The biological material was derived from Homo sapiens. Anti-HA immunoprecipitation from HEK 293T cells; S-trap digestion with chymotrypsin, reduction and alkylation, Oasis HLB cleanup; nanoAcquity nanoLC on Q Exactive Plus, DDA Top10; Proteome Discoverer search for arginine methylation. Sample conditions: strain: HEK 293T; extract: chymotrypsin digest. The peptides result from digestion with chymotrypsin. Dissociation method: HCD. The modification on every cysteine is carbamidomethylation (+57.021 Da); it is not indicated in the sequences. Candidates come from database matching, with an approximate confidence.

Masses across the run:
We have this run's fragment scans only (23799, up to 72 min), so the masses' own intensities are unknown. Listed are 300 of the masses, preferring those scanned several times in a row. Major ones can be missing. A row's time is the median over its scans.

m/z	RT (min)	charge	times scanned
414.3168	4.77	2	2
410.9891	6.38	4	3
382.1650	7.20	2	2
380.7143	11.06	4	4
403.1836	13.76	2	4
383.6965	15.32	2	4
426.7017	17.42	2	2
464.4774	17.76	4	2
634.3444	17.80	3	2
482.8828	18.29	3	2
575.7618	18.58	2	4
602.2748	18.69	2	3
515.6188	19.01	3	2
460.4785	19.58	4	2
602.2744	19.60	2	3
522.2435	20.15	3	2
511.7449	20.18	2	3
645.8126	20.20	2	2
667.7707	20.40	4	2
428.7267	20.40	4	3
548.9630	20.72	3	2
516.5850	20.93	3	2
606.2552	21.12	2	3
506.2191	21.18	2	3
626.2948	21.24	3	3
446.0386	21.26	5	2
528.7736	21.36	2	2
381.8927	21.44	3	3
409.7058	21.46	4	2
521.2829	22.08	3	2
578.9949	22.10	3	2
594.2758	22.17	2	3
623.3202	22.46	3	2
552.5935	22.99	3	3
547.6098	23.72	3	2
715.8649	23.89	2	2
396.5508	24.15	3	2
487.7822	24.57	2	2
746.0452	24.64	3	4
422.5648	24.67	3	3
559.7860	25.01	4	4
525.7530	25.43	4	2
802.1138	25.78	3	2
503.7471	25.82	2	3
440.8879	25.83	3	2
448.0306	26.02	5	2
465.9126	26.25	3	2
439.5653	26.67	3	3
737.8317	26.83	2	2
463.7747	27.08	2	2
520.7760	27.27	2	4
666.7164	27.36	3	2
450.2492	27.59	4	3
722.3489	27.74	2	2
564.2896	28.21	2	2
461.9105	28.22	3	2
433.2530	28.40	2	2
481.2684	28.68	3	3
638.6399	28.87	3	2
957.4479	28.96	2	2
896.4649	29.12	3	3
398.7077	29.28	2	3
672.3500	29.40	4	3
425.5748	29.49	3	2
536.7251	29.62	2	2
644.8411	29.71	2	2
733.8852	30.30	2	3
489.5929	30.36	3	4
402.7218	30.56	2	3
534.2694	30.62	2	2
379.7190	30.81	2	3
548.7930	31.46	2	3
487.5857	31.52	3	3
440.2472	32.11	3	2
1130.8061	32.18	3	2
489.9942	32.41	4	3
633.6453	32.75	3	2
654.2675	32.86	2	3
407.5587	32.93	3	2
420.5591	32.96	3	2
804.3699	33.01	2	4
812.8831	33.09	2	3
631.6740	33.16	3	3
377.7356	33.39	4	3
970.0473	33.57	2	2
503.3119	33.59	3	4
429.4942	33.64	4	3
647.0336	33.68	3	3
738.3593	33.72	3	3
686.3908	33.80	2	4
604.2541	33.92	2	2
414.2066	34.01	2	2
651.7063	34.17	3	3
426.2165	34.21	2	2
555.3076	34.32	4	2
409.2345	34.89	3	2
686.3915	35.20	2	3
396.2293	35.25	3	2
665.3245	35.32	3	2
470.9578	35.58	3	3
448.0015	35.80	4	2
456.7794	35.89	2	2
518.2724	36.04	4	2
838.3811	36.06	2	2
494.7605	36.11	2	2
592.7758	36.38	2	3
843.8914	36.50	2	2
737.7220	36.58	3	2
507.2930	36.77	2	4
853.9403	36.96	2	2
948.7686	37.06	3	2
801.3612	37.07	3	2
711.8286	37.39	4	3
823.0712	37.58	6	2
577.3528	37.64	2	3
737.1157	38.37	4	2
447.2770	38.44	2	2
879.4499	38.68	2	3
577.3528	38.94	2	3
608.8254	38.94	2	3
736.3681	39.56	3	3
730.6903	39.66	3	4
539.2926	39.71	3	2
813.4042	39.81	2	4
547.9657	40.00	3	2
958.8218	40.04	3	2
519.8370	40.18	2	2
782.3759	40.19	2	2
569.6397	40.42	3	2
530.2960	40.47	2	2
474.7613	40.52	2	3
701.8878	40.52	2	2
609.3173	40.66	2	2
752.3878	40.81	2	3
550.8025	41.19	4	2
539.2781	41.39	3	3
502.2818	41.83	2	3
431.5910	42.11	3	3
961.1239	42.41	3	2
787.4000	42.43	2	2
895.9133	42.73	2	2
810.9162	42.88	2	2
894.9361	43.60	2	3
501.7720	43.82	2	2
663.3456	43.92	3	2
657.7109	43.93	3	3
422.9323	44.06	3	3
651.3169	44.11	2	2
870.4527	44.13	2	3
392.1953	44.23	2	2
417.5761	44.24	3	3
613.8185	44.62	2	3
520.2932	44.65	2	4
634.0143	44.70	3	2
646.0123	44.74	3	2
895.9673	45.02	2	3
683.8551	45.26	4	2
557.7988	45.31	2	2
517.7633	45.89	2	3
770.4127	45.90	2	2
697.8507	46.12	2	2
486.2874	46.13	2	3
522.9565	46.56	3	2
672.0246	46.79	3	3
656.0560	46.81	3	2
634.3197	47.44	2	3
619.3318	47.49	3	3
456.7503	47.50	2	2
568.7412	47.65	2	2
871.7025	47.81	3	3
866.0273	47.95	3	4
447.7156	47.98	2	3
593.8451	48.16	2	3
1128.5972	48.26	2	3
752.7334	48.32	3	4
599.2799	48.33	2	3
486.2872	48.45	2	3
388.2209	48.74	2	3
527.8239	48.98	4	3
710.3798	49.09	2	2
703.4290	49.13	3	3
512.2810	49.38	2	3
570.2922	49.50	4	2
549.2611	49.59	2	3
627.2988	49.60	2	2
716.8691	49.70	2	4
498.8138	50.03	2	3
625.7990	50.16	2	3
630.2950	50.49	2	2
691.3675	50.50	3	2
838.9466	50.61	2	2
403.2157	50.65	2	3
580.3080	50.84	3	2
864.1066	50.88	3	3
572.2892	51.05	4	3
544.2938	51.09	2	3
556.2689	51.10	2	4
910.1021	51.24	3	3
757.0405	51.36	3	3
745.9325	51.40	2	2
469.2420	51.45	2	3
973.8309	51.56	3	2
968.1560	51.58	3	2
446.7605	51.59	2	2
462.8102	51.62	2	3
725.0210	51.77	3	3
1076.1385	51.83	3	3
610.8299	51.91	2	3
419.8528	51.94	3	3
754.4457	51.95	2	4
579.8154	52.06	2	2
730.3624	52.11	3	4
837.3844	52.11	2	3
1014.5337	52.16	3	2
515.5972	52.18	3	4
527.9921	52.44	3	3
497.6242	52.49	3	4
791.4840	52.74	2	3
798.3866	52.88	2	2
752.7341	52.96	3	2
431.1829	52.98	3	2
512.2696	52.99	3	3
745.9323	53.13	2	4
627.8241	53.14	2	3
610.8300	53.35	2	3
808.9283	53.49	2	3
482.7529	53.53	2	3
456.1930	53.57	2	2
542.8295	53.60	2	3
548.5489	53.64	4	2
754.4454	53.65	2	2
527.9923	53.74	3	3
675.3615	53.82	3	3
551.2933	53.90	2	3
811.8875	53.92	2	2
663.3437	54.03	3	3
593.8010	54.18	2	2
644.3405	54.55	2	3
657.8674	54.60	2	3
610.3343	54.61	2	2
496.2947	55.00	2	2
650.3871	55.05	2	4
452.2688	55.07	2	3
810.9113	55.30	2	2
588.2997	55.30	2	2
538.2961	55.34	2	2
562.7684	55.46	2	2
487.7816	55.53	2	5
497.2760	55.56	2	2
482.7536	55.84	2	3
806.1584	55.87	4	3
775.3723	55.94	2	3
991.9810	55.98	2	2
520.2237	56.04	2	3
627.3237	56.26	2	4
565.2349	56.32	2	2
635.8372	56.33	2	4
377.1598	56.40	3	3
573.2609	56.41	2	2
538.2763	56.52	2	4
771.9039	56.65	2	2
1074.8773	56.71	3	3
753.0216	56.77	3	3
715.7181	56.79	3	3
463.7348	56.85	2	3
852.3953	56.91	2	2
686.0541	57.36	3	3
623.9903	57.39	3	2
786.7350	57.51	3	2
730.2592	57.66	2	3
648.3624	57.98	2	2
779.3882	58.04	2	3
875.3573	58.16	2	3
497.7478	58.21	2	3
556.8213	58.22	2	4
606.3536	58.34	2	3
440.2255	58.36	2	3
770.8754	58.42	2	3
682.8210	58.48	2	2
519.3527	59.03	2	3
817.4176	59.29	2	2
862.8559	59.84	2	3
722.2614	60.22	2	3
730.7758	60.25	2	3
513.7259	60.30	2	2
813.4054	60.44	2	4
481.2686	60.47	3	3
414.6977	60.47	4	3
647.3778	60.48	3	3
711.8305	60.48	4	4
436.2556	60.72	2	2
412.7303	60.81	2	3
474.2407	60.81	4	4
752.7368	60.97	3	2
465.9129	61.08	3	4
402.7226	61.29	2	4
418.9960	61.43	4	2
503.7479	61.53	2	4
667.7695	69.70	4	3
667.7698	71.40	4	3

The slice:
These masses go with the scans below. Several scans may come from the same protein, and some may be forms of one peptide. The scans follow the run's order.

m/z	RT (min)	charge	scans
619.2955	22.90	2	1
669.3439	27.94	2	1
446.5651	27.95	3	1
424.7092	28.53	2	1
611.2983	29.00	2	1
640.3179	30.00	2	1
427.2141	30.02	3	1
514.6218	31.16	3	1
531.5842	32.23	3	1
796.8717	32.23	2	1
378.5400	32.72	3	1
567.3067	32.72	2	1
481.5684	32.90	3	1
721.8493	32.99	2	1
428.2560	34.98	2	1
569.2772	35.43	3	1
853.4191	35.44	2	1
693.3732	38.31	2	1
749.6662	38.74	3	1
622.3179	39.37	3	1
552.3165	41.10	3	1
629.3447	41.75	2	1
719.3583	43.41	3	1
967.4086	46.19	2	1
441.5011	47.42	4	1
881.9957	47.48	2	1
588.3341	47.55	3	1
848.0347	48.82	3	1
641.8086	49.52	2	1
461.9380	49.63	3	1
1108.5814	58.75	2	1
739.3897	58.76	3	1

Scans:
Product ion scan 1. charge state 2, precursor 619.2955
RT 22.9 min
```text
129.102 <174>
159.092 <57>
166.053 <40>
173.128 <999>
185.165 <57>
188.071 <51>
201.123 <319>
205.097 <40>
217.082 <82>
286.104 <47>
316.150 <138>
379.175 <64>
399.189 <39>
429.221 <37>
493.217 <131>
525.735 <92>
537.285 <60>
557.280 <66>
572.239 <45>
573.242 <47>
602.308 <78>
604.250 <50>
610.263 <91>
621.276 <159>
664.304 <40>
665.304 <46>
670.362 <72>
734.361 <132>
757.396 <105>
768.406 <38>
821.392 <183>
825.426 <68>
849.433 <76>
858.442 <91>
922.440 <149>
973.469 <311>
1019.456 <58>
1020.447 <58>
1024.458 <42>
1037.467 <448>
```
Assignment: TVDTSLQNGRM[Oxidation] [confident, 99%]
Fragment assignments:
166.053 y1
173.128 a2
201.123 b2
217.082 int DT
316.150 b3
379.175 y3
399.189 b4-18
429.221 y4-64
493.217 y4
557.280 y5-64
604.250 y5-17
621.276 y5
670.362 y6-64
734.361 y6
757.396 y7-64
821.392 y7
858.442 y8-64
922.440 y8
973.469 y9-64
1019.456 y9-18
1020.447 y9-17
1037.467 y9

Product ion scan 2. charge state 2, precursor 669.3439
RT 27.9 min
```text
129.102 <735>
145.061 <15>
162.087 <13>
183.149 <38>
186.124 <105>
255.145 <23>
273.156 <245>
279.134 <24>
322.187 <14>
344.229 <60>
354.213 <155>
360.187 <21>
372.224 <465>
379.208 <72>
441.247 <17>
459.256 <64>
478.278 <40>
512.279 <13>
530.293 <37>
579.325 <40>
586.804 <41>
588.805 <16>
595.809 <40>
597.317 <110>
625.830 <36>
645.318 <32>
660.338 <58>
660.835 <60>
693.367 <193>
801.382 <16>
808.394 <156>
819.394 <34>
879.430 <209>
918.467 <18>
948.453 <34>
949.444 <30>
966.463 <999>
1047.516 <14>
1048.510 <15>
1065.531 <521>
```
Assignment: SGKVSADNTVGRF [confident, 99%]
Fragment assignments:
145.061 b2
186.124 int GK
255.145 b3-18
273.156 b3
322.187 y2
344.229 a4
354.213 b4-18
372.224 b4
379.208 y3
441.247 b5-18
459.256 b5
478.278 y4
512.279 b6-18
530.293 b6
579.325 y5
586.804 b12(2+)
588.805 y11-17(2+)
597.317 y11(2+)
625.830 y12(2+)
645.318 b7
660.338 precursor-18(2+)
660.835 precursor-17(2+)
693.367 y6
808.394 y7
879.430 y8
948.453 y9-18
949.444 y9-17
966.463 y9
1047.516 y10-18
1048.510 y10-17
1065.531 y10

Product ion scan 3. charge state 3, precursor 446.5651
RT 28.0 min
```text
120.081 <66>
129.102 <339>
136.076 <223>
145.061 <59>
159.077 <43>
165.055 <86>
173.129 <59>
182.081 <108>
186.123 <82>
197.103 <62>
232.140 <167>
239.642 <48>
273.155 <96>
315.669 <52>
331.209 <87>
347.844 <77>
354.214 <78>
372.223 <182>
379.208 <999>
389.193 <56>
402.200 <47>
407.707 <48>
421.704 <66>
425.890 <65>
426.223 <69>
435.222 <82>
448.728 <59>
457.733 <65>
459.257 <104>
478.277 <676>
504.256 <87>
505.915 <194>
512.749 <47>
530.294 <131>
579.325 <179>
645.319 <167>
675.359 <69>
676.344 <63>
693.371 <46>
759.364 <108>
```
The same neutral mass as scan 2, at another charge and at about the same time. Recurring here: that scan's b4, b5, b6, b7, y3, y4, y5 and y6.
Assignment: SGKVSADNTVGRF [confident, 99%]
Fragment assignments:
120.081 F immonium
145.061 b2
159.077 int SA
186.123 int GK
239.642 y4(2+)
273.155 b3
354.214 b4-18
372.223 b4
379.208 y3
421.704 b9-18(2+)
459.257 b5
478.277 y4
530.294 b6
579.325 y5
645.319 b7
675.359 y6-18
676.344 y6-17
693.371 y6
759.364 b8

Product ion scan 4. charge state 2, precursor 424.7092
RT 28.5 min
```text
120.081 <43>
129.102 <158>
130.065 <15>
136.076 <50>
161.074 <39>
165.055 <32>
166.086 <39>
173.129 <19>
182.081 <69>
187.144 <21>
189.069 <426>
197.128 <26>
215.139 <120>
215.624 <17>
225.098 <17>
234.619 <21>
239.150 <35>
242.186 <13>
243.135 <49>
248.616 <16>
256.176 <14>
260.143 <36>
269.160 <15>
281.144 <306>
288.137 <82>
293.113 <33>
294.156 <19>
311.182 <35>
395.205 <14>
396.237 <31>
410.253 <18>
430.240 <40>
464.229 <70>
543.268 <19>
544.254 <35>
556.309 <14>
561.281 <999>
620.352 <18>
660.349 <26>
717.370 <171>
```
Assignment: MGVPGRTM [confident, 99%]
Fragment assignments:
161.074 a2
189.069 b2
197.128 int VP
260.143 a3
281.144 y5(2+)
288.137 b3
311.182 int PGR
410.253 int VPGR
464.229 y4
543.268 y5-18
544.254 y5-17
561.281 y5
660.349 y6
717.370 y7

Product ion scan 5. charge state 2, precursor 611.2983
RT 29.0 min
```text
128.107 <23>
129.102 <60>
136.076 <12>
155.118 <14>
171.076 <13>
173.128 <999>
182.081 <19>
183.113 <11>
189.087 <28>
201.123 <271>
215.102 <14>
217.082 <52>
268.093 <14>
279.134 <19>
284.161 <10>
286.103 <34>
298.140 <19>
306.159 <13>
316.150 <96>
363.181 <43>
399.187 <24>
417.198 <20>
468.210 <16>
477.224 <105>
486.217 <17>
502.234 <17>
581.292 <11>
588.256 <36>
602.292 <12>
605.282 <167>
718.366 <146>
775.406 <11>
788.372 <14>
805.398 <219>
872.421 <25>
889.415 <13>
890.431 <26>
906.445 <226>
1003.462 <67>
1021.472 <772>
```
Compared with scan 1, the neutral mass is about 15.99 Da lighter. The peaks in common include that scan's b2 and b3. Moved by the same mass: scan 1's y3 to 363.181, y4 to 477.224, y5 to 605.282, y6 to 718.366, y7 to 805.398.
Assignment: TVDTSLQNGRM [confident, 99%]
Fragment assignments:
171.076 int TS-18
173.128 a2
183.113 b2-18
189.087 int TS
201.123 b2
215.102 int VD
217.082 int DT
298.140 b3-18
306.159 y2
316.150 b3
363.181 y3
399.187 b4-18
417.198 b4
477.224 y4
486.217 b5-18
502.234 y9-18(2+)
588.256 y5-17
602.292 precursor-18(2+)
605.282 y5
718.366 y6
788.372 y7-17
805.398 y7
889.415 y8-17
906.445 y8
1003.462 y9-18
1021.472 y9

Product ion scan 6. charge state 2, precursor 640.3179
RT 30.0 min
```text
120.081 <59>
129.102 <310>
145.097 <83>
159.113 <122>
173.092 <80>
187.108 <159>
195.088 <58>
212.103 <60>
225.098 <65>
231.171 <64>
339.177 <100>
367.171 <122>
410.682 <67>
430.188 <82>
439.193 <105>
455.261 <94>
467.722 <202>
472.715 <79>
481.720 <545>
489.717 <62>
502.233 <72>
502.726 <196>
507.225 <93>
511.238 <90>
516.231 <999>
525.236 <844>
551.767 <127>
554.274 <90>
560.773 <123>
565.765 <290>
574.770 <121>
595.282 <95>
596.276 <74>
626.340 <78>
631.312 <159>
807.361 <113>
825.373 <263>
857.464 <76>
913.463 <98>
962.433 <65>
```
Assignment: ATGHDITEHSVL [confident, 99%]
Fragment assignments:
145.097 a2
159.113 int SV-28
173.092 b2
187.108 int SV
195.088 int GH
212.103 b3-18
225.098 int HS
231.171 y2
339.177 a4
367.171 b4
455.261 y4
472.715 b9-18(2+)
481.720 b9(2+)
516.231 b10-18(2+)
525.236 b10(2+)
554.274 y10(2+)
565.765 b11-18(2+)
574.770 b11(2+)
595.282 b6
631.312 precursor-18(2+)
807.361 b8-18
825.373 b8
913.463 y8
962.433 b9

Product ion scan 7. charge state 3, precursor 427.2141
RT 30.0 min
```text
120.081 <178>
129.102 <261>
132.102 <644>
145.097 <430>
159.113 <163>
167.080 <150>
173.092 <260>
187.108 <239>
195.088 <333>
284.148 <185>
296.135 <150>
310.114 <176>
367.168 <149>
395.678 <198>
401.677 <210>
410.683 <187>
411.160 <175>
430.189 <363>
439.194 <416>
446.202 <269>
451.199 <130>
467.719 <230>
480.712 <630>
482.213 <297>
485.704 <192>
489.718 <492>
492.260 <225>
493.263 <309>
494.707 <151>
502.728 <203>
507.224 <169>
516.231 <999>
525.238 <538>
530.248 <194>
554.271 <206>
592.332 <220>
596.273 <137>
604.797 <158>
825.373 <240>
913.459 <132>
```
Same neutral mass as scan 6, at another charge and at about the same time. Recurring here: scan 6's b2, b4, b8, b10(2+), y8 and y10(2+).
Assignment: ATGHDITEHSVL [confident, 99%]
Fragment assignments:
132.102 y1
145.097 a2
173.092 b2
296.135 int TGH
310.114 int GHD
367.168 b4
411.160 int TGHD
516.231 b10-18(2+)
525.238 b10(2+)
554.271 y10(2+)
604.797 y11(2+)
825.373 b8
913.459 y8

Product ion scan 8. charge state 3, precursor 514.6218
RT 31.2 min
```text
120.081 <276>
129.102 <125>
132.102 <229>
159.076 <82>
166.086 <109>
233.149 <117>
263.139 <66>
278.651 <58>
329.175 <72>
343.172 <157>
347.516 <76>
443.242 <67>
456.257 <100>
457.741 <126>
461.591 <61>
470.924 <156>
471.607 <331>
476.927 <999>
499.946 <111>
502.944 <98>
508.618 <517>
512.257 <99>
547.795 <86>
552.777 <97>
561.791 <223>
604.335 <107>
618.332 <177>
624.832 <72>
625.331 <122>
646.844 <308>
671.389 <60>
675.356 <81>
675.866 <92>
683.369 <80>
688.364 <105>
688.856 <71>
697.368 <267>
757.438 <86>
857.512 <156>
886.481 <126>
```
Assignment: ERRNEGAARVIGTL [fairly confident, 85%]
Fragment assignments:
132.102 y1
233.149 y2
278.651 b4(2+)
343.172 b5(2+)
471.607 y13(3+)
508.618 precursor-18(3+)
512.257 b9-17(2+)
561.791 b10-17(2+)
618.332 b11-17(2+)
646.844 b12-17(2+)
697.368 b13-17(2+)
857.512 y9

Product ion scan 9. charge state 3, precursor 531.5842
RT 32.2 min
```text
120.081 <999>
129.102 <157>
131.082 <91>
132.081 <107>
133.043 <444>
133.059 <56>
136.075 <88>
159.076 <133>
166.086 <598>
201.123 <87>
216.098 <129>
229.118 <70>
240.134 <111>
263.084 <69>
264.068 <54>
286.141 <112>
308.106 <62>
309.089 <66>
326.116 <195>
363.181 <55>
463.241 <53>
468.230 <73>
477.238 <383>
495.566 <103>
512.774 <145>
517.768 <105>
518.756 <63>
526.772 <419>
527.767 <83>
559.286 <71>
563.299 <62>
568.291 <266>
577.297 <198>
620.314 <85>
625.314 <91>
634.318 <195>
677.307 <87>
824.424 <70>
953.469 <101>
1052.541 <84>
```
Assignment: GTVDKHSVEVTNCF [confident, 99%]
Fragment assignments:
120.081 F immonium
131.082 a2
133.043 C(cam) immonium
159.076 b2
166.086 y1
201.123 int TV
216.098 int TN
229.118 int VE
240.134 b3-18
308.106 y2-18
326.116 y2
363.181 b7(2+)
468.230 b9-18(2+)
477.238 b9(2+)
517.768 b10-18(2+)
526.772 b10(2+)
568.291 b11-18(2+)
577.297 b11(2+)
620.314 b6-18
625.314 b12-18(2+)
634.318 b12(2+)
824.424 b8
953.469 b9
1052.541 b10

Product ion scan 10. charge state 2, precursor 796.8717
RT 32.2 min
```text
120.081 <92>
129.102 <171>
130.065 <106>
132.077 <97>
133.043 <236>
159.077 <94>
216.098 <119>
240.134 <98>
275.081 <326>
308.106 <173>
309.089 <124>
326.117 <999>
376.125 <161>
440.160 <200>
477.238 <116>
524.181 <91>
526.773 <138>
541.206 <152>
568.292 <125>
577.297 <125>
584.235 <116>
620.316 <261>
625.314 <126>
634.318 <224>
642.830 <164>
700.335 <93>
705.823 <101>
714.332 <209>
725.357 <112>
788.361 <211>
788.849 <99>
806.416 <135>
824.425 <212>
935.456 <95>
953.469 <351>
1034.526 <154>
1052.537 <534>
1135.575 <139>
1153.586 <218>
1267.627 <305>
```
Same neutral mass as scan 9, in a different charge state and at about the same time. The peaks in common include that scan's b8, b9, b9(2+), b10, b10(2+), b11(2+), b12(2+) and y2.
Assignment: GTVDKHSVEVTNCF [confident, 99%]
Fragment assignments:
120.081 F immonium
133.043 C(cam) immonium
159.077 b2
216.098 int TN
240.134 b3-18
275.081 int NC
308.106 y2-18
326.117 y2
440.160 y3
477.238 b9(2+)
524.181 y4-17
526.773 b10(2+)
541.206 y4
568.292 b11-18(2+)
577.297 b11(2+)
620.316 b6-18
625.314 b12-18(2+)
634.318 b12(2+)
705.823 b13-17(2+)
714.332 b13(2+)
725.357 b7
788.361 precursor-17(2+)
806.416 b8-18
824.425 b8
935.456 b9-18
953.469 b9
1034.526 b10-18
1052.537 b10
1135.575 b11-18
1153.586 b11
1267.627 b12

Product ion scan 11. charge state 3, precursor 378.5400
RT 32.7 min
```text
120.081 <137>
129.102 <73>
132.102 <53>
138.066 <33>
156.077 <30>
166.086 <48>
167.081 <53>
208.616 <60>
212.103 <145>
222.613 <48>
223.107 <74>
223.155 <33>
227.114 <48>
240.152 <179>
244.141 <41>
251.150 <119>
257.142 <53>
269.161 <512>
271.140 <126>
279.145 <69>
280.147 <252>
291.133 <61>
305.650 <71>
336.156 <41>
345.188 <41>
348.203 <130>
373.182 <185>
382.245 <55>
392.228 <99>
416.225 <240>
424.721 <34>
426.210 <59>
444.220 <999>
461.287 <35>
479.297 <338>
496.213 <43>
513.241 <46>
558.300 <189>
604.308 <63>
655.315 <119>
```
Assignment: SREAPNPIHL [confident, 99%]
Fragment assignments:
132.102 y1
212.103 int PN
222.613 b4(2+)
227.114 b2-17
240.152 y4(2+)
244.141 b2
251.150 y2-18
269.161 y2
271.140 b5(2+)
345.188 a3
348.203 int PIH
373.182 b3
382.245 y3
416.225 a4
424.721 b8-17(2+)
426.210 b4-18
444.220 b4
461.287 y4-18
479.297 y4
655.315 b6

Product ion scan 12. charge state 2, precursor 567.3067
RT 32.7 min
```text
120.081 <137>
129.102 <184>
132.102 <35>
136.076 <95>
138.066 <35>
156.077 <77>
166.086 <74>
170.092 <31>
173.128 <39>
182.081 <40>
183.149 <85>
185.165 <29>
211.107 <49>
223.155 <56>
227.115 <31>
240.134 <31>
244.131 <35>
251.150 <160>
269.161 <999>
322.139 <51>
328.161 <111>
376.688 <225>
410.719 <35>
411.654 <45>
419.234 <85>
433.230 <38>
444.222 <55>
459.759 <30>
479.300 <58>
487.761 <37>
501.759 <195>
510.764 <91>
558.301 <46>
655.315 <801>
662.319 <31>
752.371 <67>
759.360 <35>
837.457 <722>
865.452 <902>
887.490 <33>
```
Same neutral mass as scan 11, in a different charge state and at about the same time. The peaks in common include that scan's b4, b6, y1, y2 and y4.
Assignment: SREAPNPIHL [confident, 99%]
Fragment assignments:
132.102 y1
227.115 b2-17
251.150 y2-18
269.161 y2
328.161 b6(2+)
376.688 b7(2+)
433.230 b8(2+)
444.222 b4
479.300 y4
501.759 b9(2+)
558.301 precursor-18(2+)
655.315 b6
752.371 b7
837.457 a8
865.452 b8

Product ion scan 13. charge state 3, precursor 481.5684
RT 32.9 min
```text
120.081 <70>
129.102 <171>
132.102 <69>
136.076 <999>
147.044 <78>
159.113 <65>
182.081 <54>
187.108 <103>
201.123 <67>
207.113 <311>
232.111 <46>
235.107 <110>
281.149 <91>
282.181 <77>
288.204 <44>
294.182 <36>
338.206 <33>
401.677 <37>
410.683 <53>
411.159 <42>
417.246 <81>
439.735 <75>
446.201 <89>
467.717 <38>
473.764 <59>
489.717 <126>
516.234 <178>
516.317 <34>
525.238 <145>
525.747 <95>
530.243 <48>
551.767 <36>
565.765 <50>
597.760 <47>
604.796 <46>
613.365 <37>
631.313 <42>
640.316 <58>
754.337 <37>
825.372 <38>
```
Compared with scan 7, the neutral mass is about 163.06 Da heavier. The peaks in common include scan 7's y1 and y11(2+). Shifted by that mass: that scan's b4 to 530.243 (b5 here).
Assignment: YATGHDITEHSVL [fairly confident, 90%]
Fragment assignments:
132.102 y1
136.076 Y immonium
159.113 int SV-28
187.108 int SV
207.113 a2
235.107 b2
411.159 int TGHD
530.243 b5
597.760 b11-18(2+)
604.796 y11(2+)
631.313 y12-18(2+)
640.316 y12(2+)

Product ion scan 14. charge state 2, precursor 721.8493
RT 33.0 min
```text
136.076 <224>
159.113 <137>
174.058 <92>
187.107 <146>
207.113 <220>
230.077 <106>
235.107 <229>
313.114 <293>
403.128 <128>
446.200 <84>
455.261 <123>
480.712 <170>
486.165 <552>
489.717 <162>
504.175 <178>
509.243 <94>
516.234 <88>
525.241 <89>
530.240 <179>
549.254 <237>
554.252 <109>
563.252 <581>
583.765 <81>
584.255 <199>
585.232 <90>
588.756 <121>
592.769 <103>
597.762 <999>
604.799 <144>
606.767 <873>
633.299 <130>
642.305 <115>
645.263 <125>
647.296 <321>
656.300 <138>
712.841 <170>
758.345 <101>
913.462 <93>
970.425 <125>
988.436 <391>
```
The same neutral mass as scan 13, at another charge and at about the same time. Shared peaks include that scan's b2, b5 and y11(2+).
Assignment: YATGHDITEHSVL [confident, 99%]
Fragment assignments:
136.076 Y immonium
159.113 int SV-28
187.107 int SV
207.113 a2
235.107 b2
455.261 y4
530.240 b5
554.252 b10-18(2+)
563.252 b10(2+)
597.762 b11-18(2+)
604.799 y11(2+)
606.767 b11(2+)
645.263 b6
647.296 b12-18(2+)
656.300 b12(2+)
712.841 precursor-18(2+)
758.345 b7
913.462 y8
970.425 b9-18
988.436 b9

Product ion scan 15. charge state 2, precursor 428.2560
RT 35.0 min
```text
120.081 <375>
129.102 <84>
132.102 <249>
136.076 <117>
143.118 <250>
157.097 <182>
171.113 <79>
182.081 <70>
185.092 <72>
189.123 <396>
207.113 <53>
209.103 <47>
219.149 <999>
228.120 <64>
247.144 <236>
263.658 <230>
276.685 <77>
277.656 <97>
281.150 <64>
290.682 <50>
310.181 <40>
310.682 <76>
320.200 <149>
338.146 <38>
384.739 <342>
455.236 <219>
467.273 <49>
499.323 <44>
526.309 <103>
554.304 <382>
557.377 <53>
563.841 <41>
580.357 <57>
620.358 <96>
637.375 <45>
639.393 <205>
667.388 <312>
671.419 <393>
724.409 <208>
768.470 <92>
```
Assignment: SPNRVIGL [confident, 99%]
Fragment assignments:
132.102 y1
157.097 a2
171.113 y2-18
185.092 b2
189.123 y2
228.120 b4(2+)
277.656 b5(2+)
384.739 y7(2+)
455.236 b4
467.273 int PNRV
526.309 a5
554.304 b5
557.377 y5
580.357 int PNRVI
637.375 int PNRVIG
639.393 a6
667.388 b6
671.419 y6
724.409 b7
768.470 y7

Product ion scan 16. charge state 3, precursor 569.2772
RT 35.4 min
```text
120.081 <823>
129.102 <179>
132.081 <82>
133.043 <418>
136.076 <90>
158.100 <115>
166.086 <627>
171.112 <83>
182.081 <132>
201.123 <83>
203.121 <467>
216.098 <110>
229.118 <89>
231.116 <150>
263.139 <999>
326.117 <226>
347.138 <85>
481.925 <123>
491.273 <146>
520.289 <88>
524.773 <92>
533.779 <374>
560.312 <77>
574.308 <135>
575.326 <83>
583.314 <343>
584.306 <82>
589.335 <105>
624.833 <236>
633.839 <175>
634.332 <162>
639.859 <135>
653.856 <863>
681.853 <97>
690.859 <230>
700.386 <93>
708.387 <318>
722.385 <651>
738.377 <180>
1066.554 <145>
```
Relative to scan 9, the neutral mass is about 113.08 Da heavier. The peaks in common include that scan's y1 and y2. Moved by the same mass, divided by the ion's charge: scan 9's b9 to 1066.554 (b10 here), b9(2+) to 533.779 (b10(2+) here), b10(2+) to 583.314 (b11(2+) here), b11(2+) to 633.839 (b12(2+) here), b12(2+) to 690.859 (b13(2+) here).
Assignment: LGTVDKHSVEVTNCF [fairly confident, 90%]
Fragment assignments:
120.081 F immonium
133.043 C(cam) immonium
166.086 y1
171.112 b2
326.117 y2
524.773 b10-18(2+)
533.779 b10(2+)
574.308 b11-18(2+)
583.314 b11(2+)
624.833 b12-18(2+)
633.839 b12(2+)
681.853 b13-18(2+)
690.859 b13(2+)
1066.554 b10

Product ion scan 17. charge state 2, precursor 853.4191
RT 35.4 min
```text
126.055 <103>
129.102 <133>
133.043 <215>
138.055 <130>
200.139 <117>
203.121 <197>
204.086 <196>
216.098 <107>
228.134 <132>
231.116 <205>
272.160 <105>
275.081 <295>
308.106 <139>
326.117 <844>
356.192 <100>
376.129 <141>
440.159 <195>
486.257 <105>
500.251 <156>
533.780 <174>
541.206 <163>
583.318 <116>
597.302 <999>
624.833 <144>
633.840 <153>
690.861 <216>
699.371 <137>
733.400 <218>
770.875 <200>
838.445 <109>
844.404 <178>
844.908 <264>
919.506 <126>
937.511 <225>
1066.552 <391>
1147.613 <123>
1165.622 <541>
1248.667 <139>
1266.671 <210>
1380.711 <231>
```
Same neutral mass as scan 16, at another charge and at about the same time. Recurring here: that scan's b10, b10(2+), b11(2+), b12(2+), b13(2+) and y2.
Assignment: LGTVDKHSVEVTNCF [fairly confident, 90%]
Fragment assignments:
133.043 C(cam) immonium
216.098 int TN
272.160 b3
275.081 int NC
308.106 y2-18
326.117 y2
376.129 int TNC
440.159 y3
486.257 b5
533.780 b10(2+)
541.206 y4
583.318 b11(2+)
624.833 b12-18(2+)
633.840 b12(2+)
690.861 b13(2+)
733.400 b7-18
770.875 b14(2+)
838.445 b8
844.404 precursor-18(2+)
844.908 precursor-17(2+)
919.506 b9-18
937.511 b9
1066.552 b10
1147.613 b11-18
1165.622 b11
1248.667 b12-18
1266.671 b12
1380.711 b13

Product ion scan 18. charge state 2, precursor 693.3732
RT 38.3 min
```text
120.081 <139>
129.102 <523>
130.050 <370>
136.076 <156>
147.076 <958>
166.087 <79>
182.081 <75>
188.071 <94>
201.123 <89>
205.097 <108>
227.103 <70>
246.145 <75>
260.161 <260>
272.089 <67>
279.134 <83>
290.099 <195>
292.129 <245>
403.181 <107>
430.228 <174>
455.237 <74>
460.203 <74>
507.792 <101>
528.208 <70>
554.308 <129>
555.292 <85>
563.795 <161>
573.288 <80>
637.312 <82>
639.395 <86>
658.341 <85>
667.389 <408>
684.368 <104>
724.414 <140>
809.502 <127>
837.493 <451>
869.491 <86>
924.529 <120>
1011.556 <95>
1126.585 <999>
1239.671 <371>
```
Against scan 15, this peptide measures about 530.23 Da heavier. Recurring here: that scan's b4, b5, b6 and b7.
Assignment: SPNRVIGLSSDLQ [confident, 99%]
Fragment assignments:
130.050 y1-17
147.076 y1
201.123 int LS
260.161 y2
272.089 int SSD-18
290.099 int SSD
403.181 int LSSD
455.237 b4
554.308 b5
563.795 b11(2+)
639.395 a6
667.389 b6
684.368 precursor-18(2+)
724.414 b7
809.502 a8
837.493 b8
924.529 b9
1011.556 b10
1126.585 b11
1239.671 b12

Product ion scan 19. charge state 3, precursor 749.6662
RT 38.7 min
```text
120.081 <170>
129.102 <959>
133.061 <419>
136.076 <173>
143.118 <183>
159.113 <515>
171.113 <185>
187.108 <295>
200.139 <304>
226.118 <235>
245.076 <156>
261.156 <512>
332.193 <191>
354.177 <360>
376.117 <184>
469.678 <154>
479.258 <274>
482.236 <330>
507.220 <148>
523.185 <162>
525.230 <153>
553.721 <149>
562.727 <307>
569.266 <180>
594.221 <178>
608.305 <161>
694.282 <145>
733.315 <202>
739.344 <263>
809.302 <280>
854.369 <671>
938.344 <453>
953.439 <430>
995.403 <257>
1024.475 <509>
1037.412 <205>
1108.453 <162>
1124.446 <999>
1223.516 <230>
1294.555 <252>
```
Assignment: SVPHNESEDEVAVDMEFAKN [confident, 99%]
Fragment assignments:
120.081 F immonium
133.061 y1
143.118 int VA-28
159.113 a2
171.113 int VA
187.108 b2
200.139 int AK
245.076 int ED
261.156 y2
332.193 y3
376.117 int DME
479.258 y4
523.185 int DMEF
553.721 b10-18(2+)
562.727 b10(2+)
608.305 y5
694.282 int PHNESE
739.344 y6
854.369 y7
953.439 y8
995.403 b9
1024.475 y9
1124.446 b10
1223.516 b11
1294.555 b12

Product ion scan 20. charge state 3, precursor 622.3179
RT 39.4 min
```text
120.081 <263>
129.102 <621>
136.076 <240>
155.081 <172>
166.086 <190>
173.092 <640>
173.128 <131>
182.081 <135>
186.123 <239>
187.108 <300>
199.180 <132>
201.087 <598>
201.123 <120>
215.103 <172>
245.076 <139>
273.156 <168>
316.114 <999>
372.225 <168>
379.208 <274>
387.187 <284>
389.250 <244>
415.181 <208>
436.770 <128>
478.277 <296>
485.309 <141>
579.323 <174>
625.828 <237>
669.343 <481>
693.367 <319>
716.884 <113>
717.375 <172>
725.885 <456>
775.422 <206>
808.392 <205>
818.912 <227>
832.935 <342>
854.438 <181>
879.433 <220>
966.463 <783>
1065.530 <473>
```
Compared with scan 3, the neutral mass is about 527.26 Da heavier. Recurring here: scan 3's y3, y4, y5 and y6.
Assignment: AEDVLSGKVSADNTVGRF [confident, 99%]
Fragment assignments:
120.081 F immonium
166.086 y1
173.092 a2
173.128 int LS-28
186.123 int GK
187.108 int VS
201.087 b2
201.123 int LS
215.103 int DV
245.076 int ED
273.156 int SGK
316.114 b3
372.225 int SGKV
379.208 y3
387.187 a4
415.181 b4
478.277 y4
579.323 y5
625.828 y12(2+)
669.343 y13(2+)
693.367 y6
716.884 y14-18(2+)
717.375 y14-17(2+)
725.885 y14(2+)
775.422 y15(2+)
808.392 y7
832.935 y16(2+)
879.433 y8
966.463 y9
1065.530 y10

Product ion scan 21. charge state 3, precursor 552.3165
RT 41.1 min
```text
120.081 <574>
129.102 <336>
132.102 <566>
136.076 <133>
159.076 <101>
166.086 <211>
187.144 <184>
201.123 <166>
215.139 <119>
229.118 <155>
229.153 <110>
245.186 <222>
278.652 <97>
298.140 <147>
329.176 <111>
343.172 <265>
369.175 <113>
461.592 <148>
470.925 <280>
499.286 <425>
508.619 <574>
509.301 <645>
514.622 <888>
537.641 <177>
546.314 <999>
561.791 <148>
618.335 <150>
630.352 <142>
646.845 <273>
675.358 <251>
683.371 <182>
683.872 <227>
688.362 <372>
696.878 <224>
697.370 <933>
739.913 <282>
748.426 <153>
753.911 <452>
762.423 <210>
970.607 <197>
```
Relative to scan 8, this peptide measures about 113.08 Da heavier. The peaks in common include scan 8's b4(2+), b5(2+) and y1. Shifted by that mass, divided by the ion's charge: that scan's y9 to 970.607 (y10 here), y13(3+) to 509.301 (y14(3+) here).
Assignment: ERRNEGAARVIGTLL [fairly confident, 90%]
Fragment assignments:
132.102 y1
245.186 y2
278.652 b4(2+)
343.172 b5(2+)
509.301 y14(3+)
546.314 precursor-18(3+)
561.791 b10-17(2+)
618.335 b11-17(2+)
646.845 b12-17(2+)
696.878 b13-18(2+)
697.370 b13-17(2+)
753.911 b14-17(2+)
762.423 b14(2+)
970.607 y10

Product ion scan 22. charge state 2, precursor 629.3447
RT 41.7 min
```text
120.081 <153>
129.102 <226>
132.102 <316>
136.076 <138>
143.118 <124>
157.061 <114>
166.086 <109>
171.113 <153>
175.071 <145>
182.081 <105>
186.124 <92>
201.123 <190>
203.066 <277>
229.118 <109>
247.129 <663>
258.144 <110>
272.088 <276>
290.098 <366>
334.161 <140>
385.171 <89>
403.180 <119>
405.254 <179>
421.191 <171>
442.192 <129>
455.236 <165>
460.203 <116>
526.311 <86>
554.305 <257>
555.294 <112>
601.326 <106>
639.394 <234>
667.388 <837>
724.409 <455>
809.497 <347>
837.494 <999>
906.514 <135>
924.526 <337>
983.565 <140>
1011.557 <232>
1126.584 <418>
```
Against scan 18, the neutral mass is about 128.06 Da lighter. Recurring here: scan 18's b4, b5, b6, b7, b8, b9, b10 and b11. Shifted by that mass: scan 18's y2 to 132.102 (y1 here).
Assignment: SPNRVIGLSSDL [confident, 99%]
Fragment assignments:
132.102 y1
143.118 int IG-28
157.061 int SS-18
171.113 int IG
175.071 int SS
201.123 int LS
203.066 int SD
229.118 y2-18
247.129 y2
258.144 int GLS
272.088 int SSD-18
290.098 int SSD
334.161 y3
403.180 y4-18
421.191 y4
455.236 b4
526.311 a5
554.305 b5
639.394 a6
667.388 b6
724.409 b7
809.497 a8
837.494 b8
906.514 b9-18
924.526 b9
983.565 a10
1011.557 b10
1126.584 b11

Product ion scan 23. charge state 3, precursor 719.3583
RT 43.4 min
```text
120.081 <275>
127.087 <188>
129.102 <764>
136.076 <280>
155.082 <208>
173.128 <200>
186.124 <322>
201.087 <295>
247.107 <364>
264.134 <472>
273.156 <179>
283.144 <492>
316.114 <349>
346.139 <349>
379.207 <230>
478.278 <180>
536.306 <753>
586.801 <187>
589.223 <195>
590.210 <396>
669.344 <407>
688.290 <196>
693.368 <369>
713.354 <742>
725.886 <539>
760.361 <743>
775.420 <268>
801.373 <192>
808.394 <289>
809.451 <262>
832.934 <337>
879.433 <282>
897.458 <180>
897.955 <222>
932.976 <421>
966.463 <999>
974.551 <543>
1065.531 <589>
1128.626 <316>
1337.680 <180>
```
Against scan 20, the neutral mass is about 291.12 Da heavier. The peaks in common include scan 20's y7, y8, y9, y10, y13(2+), y14(2+), y15(2+) and y16(2+).
Assignment: QYAEDVLSGKVSADNTVGRF [confident, 99%]
Fragment assignments:
120.081 F immonium
136.076 Y immonium
186.124 int GK
201.087 int AE
264.134 a2
273.156 int SGK
316.114 int AED
346.139 b3-17
379.207 y3
478.278 y4
586.801 b11-18(2+)
589.223 b5-18
590.210 b5-17
669.344 y13(2+)
688.290 b6-18
693.368 y6
713.354 precursor-18(3+)
725.886 y14(2+)
775.420 y15(2+)
801.373 b7-18
808.394 y7
832.934 y16(2+)
879.433 y8
897.458 y17(2+)
897.955 y17(2+) 13C
932.976 y18(2+)
966.463 y9
1065.531 y10
1337.680 y13

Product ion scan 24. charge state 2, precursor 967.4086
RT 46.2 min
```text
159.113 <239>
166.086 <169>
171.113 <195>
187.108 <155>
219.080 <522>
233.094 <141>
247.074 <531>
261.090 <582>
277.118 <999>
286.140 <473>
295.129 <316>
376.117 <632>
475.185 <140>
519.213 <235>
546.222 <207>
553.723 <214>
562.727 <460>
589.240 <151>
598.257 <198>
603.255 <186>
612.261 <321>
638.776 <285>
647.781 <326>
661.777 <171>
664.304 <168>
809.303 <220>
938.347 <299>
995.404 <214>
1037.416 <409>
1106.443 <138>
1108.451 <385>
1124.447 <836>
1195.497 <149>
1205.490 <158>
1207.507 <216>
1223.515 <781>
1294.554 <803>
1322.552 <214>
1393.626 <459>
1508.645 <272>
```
Compared with scan 19, this peptide measures about 313.17 Da lighter. Shared peaks include that scan's b2, b9, b10, b10(2+), b11 and b12. Moved by the same mass: that scan's y4 to 166.086 (y1 here), y5 to 295.129 (y2 here).
Assignment: SVPHNESEDEVAVDMEF [confident, 99%]
Fragment assignments:
159.113 a2
166.086 y1
171.113 int VA
187.108 b2
219.080 int DM-28
233.094 int ME-28
247.074 int DM
261.090 int ME
277.118 y2-18
286.140 int AVD
295.129 y2
376.117 int DME
475.185 int VDME
553.723 b10-18(2+)
562.727 b10(2+)
603.255 b11-18(2+)
612.261 b11(2+)
638.776 b12-18(2+)
647.781 b12(2+)
664.304 b6
995.404 b9
1106.443 b10-18
1124.447 b10
1223.515 b11
1294.554 b12
1393.626 b13
1508.645 b14

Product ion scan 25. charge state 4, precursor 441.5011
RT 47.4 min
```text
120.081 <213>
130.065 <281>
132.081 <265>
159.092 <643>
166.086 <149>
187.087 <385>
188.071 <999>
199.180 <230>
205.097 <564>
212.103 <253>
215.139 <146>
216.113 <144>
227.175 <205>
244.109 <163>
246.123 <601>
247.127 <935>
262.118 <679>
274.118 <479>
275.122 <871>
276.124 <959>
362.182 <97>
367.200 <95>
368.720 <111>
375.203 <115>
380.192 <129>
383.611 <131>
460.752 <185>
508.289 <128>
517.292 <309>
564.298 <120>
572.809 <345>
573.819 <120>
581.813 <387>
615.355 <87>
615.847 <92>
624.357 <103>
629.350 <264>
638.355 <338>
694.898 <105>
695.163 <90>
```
Assignment: ELHKKVSPNELILGW [confident, 99%]
Fragment assignments:
159.092 W immonium
187.087 y1-18
205.097 y1
215.139 a2
244.109 y2-18
262.118 y2
362.182 b3-18
375.203 y3
380.192 b3
508.289 b4
517.292 b9(2+)
572.809 b10-18(2+)
581.813 b10(2+)
629.350 b11-18(2+)
638.355 b11(2+)
694.898 b12(2+)

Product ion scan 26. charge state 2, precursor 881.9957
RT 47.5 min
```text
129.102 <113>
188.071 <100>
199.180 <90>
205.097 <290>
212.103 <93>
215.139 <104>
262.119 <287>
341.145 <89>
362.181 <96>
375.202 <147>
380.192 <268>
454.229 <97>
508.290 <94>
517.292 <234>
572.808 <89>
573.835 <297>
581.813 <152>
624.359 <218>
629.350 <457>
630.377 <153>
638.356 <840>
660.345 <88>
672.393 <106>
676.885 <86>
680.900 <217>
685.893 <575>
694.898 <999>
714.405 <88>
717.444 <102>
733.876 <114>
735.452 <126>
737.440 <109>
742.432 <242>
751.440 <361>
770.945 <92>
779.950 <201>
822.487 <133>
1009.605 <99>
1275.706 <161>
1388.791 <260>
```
Same neutral mass as scan 25, in a different charge state and at about the same time. The peaks in common include that scan's b4, b9(2+), b10(2+), b11(2+), b12(2+), y1, y2 and y3.
Assignment: ELHKKVSPNELILGW [confident, 99%]
Fragment assignments:
205.097 y1
212.103 int PN
215.139 a2
262.119 y2
341.145 int PNE
362.181 b3-18
375.202 y3
380.192 b3
454.229 int PNEL
508.290 b4
517.292 b9(2+)
572.808 b10-18(2+)
581.813 b10(2+)
629.350 b11-18(2+)
638.356 b11(2+)
685.893 b12-18(2+)
694.898 b12(2+)
717.444 b6-18
735.452 b6
742.432 b13-18(2+)
751.440 b13(2+)
770.945 b14-18(2+)
779.950 b14(2+)
822.487 b7
1275.706 b11
1388.791 b12

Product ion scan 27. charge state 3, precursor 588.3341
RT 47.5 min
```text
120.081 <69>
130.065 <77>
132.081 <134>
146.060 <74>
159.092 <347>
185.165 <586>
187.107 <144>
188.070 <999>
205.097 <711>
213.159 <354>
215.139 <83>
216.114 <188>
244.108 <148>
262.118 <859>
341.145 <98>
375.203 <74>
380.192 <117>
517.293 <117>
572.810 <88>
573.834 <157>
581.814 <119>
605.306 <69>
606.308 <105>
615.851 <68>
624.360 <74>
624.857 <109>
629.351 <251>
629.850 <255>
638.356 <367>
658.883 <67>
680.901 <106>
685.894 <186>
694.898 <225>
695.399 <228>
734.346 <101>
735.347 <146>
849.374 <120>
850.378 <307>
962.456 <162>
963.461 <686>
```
The same neutral mass as scan 26, in a different charge state and at about the same time. Recurring here: that scan's b3, b9(2+), b10(2+), b11(2+), b12(2+), y1, y2 and y3.
Assignment: ELHKKVSPNELILGW [confident, 99%]
Fragment assignments:
159.092 W immonium
187.107 int VS
205.097 y1
215.139 a2
244.108 y2-18
262.118 y2
341.145 int PNE
375.203 y3
380.192 b3
517.293 b9(2+)
572.810 b10-18(2+)
581.814 b10(2+)
629.351 b11-18(2+)
629.850 b11-18(2+) 13C
638.356 b11(2+)
685.894 b12-18(2+)
694.898 b12(2+)
695.399 b12(2+) 13C
Likely interfering peptide: LVLDEADRML, charge 2, m/z 587.81; its peaks: b2 213.159, y5 605.306, y6 734.346, y7 849.374, y8 962.456

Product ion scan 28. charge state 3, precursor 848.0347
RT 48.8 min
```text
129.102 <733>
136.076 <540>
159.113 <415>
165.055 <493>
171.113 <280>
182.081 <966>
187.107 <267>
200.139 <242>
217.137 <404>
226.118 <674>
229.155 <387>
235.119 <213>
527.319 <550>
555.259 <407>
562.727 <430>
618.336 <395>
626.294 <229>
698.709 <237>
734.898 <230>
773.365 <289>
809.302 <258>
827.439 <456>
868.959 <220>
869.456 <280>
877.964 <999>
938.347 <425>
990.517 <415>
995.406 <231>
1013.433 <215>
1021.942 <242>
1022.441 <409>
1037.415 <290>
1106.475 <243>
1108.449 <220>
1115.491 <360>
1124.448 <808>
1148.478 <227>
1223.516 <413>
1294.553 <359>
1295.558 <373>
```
Assignment: SVPHNESEDEVAVDMEFAKNMY selected as M+1 [fairly confident, 90%]
Fragment assignments:
136.076 Y immonium
159.113 a2
182.081 y1
187.107 b2
555.259 y4
562.727 b10(2+)
626.294 y5
773.365 y6
995.406 b9
1106.475 b20-17(2+)
1124.448 b10
1148.478 y9
1223.516 b11
1294.553 b12
1295.558 b12 13C

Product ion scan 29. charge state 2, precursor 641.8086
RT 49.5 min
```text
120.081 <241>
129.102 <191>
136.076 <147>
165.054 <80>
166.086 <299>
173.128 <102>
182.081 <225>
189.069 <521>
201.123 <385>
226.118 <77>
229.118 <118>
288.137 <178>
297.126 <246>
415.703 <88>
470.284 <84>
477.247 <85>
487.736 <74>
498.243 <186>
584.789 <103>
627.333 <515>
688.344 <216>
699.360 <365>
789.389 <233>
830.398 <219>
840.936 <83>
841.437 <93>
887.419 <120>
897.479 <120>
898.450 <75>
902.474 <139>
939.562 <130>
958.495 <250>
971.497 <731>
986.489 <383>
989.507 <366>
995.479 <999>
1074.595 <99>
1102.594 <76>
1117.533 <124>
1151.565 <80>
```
Against scan 4, the neutral mass is about 434.20 Da heavier. Shared peaks include scan 4's b2 and b3. Moved by the same mass, divided by the ion's charge: scan 4's y5 to 995.479 (y9 here), y5(2+) to 498.243 (y9(2+) here), y7 to 1151.565 (y11 here).
Assignment: MGVPGRTMGVMF [confident, 99%]
Fragment assignments:
120.081 F immonium
166.086 y1
189.069 b2
288.137 b3
297.126 y2
415.703 b8(2+)
498.243 y9(2+)
699.360 b7
830.398 b8
887.419 b9
958.495 a10
986.489 b10
995.479 y9
1117.533 b11
1151.565 y11

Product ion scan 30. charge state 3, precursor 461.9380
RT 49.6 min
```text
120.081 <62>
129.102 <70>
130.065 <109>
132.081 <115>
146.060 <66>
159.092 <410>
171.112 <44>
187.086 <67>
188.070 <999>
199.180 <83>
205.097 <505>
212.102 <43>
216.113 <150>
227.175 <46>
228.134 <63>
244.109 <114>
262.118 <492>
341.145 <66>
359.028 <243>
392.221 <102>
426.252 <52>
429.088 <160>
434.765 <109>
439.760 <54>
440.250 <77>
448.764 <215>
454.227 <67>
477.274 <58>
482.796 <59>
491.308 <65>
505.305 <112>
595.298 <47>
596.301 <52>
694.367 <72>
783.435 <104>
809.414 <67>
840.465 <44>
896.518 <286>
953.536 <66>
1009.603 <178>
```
Against scan 25, the neutral mass is about 379.18 Da lighter. The peaks in common include that scan's y1 and y2. Shifted by that mass, divided by the ion's charge: scan 25's b10(2+) to 392.221 (b7(2+) here), b11(2+) to 448.764 (b8(2+) here), b12(2+) to 505.305 (b9(2+) here).
Assignment: KKVSPNELILGW [confident, 99%]
Fragment assignments:
129.102 b2(2+)
159.092 W immonium
171.112 int LG
187.086 y1-18
199.180 int LI-28
205.097 y1
212.102 int PN
227.175 int LI
244.109 y2-18
262.118 y2
341.145 int PNE
392.221 b7(2+)
439.760 b8-18(2+)
440.250 b8-17(2+)
448.764 b8(2+)
454.227 int PNEL
505.305 b9(2+)
783.435 b7
896.518 b8
1009.603 b9

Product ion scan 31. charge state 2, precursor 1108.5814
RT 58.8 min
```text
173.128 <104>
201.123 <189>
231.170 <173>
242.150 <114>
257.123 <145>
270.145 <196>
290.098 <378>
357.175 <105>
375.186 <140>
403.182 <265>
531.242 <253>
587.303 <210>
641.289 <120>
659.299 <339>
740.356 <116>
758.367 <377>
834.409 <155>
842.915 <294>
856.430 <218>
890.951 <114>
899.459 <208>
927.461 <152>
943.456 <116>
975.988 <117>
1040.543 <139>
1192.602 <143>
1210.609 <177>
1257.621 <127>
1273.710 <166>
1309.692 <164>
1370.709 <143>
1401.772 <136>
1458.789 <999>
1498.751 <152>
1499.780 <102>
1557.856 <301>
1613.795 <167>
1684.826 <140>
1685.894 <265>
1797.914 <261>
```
Assignment: SSDLQQVGGASARIQDALSTVL [confident, 99%]
Fragment assignments:
173.128 int LS-28
201.123 int LS
231.170 y2
242.150 int LQ
257.123 int QQ
290.098 b3
357.175 int DLQ
375.186 a4
403.182 b4
531.242 b5
641.289 b6-18
659.299 b6
740.356 b7-18
758.367 b7
834.409 b17-17(2+)
842.915 b17(2+)
890.951 b18-17(2+)
899.459 b18(2+)
943.456 b10
1257.621 b13
1273.710 y12
1370.709 b14
1401.772 y14
1458.789 y15
1498.751 b15
1557.856 y16
1613.795 b16
1684.826 b17
1797.914 b18

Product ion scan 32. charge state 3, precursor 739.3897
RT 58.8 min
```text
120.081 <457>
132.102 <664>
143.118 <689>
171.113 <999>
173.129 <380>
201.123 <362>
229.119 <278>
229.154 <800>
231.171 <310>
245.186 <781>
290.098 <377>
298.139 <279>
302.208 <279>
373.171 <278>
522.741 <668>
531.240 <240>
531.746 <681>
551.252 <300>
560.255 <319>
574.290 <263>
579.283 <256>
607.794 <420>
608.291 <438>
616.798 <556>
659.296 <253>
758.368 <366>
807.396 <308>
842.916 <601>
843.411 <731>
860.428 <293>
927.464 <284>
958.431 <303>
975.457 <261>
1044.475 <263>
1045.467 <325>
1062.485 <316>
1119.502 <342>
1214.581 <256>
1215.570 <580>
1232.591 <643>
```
Same neutral mass as scan 31, at another charge and at about the same time. Shared peaks include that scan's b3, b5, b6, b7, b17(2+) and y2.
Assignment: SSDLQQVGGASARIQDALSTVL [fairly confident, 90%]
Fragment assignments:
132.102 y1
231.171 y2
290.098 b3
531.240 b5
659.296 b6
758.368 b7
807.396 b16(2+)
842.916 b17(2+)
843.411 b17(2+) 13C

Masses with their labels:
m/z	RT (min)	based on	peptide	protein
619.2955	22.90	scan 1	TVDTSLQNGRM[Oxidation]	EIF3F
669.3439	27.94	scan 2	SGKVSADNTVGRF	EIF3F
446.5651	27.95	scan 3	SGKVSADNTVGRF	EIF3F
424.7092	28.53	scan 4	MGVPGRTM	EIF3F
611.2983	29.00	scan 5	TVDTSLQNGRM	EIF3F
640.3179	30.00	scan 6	ATGHDITEHSVL	EIF3F
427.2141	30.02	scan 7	ATGHDITEHSVL	EIF3F
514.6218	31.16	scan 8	ERRNEGAARVIGTL	EIF3F
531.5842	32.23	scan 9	GTVDKHSVEVTNCF	EIF3F
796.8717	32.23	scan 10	GTVDKHSVEVTNCF	EIF3F
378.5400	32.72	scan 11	SREAPNPIHL	EIF3F
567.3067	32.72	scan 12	SREAPNPIHL	EIF3F
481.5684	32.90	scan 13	YATGHDITEHSVL	EIF3F
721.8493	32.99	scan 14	YATGHDITEHSVL	EIF3F
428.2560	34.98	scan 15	SPNRVIGL	EIF3F
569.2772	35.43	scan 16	LGTVDKHSVEVTNCF	EIF3F
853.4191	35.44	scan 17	LGTVDKHSVEVTNCF	EIF3F
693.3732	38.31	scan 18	SPNRVIGLSSDLQ	EIF3F
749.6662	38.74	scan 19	SVPHNESEDEVAVDMEFAKN	EIF3F
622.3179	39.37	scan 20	AEDVLSGKVSADNTVGRF	EIF3F
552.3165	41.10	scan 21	ERRNEGAARVIGTLL	EIF3F
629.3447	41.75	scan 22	SPNRVIGLSSDL	EIF3F
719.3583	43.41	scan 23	QYAEDVLSGKVSADNTVGRF	EIF3F
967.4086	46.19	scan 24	SVPHNESEDEVAVDMEF	EIF3F
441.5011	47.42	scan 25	ELHKKVSPNELILGW	EIF3F
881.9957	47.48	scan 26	ELHKKVSPNELILGW	EIF3F
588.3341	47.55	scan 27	ELHKKVSPNELILGW	EIF3F
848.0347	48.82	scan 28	SVPHNESEDEVAVDMEFAKNMY selected as M+1	EIF3F
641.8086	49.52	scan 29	MGVPGRTMGVMF	EIF3F
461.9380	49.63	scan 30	KKVSPNELILGW	EIF3F
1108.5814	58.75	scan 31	SSDLQQVGGASARIQDALSTVL	EIF3F
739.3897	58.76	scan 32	SSDLQQVGGASARIQDALSTVL	EIF3F

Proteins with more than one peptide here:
- Scans 1, 2, 3, 4, 5, 6, 7, 8, 9, 10, 11, 12, 13, 14, 15, 16, 17, 18, 19, 20, 21, 22, 23, 24, 25, 26, 27, 28, 29, 30, 31 and 32: 22 peptides of Eukaryotic translation initiation factor 3 subunit F (EIF3F, O00303). These scans cover residues 107-185, 191-211, 221-232 and 258-307 of its 357 residues.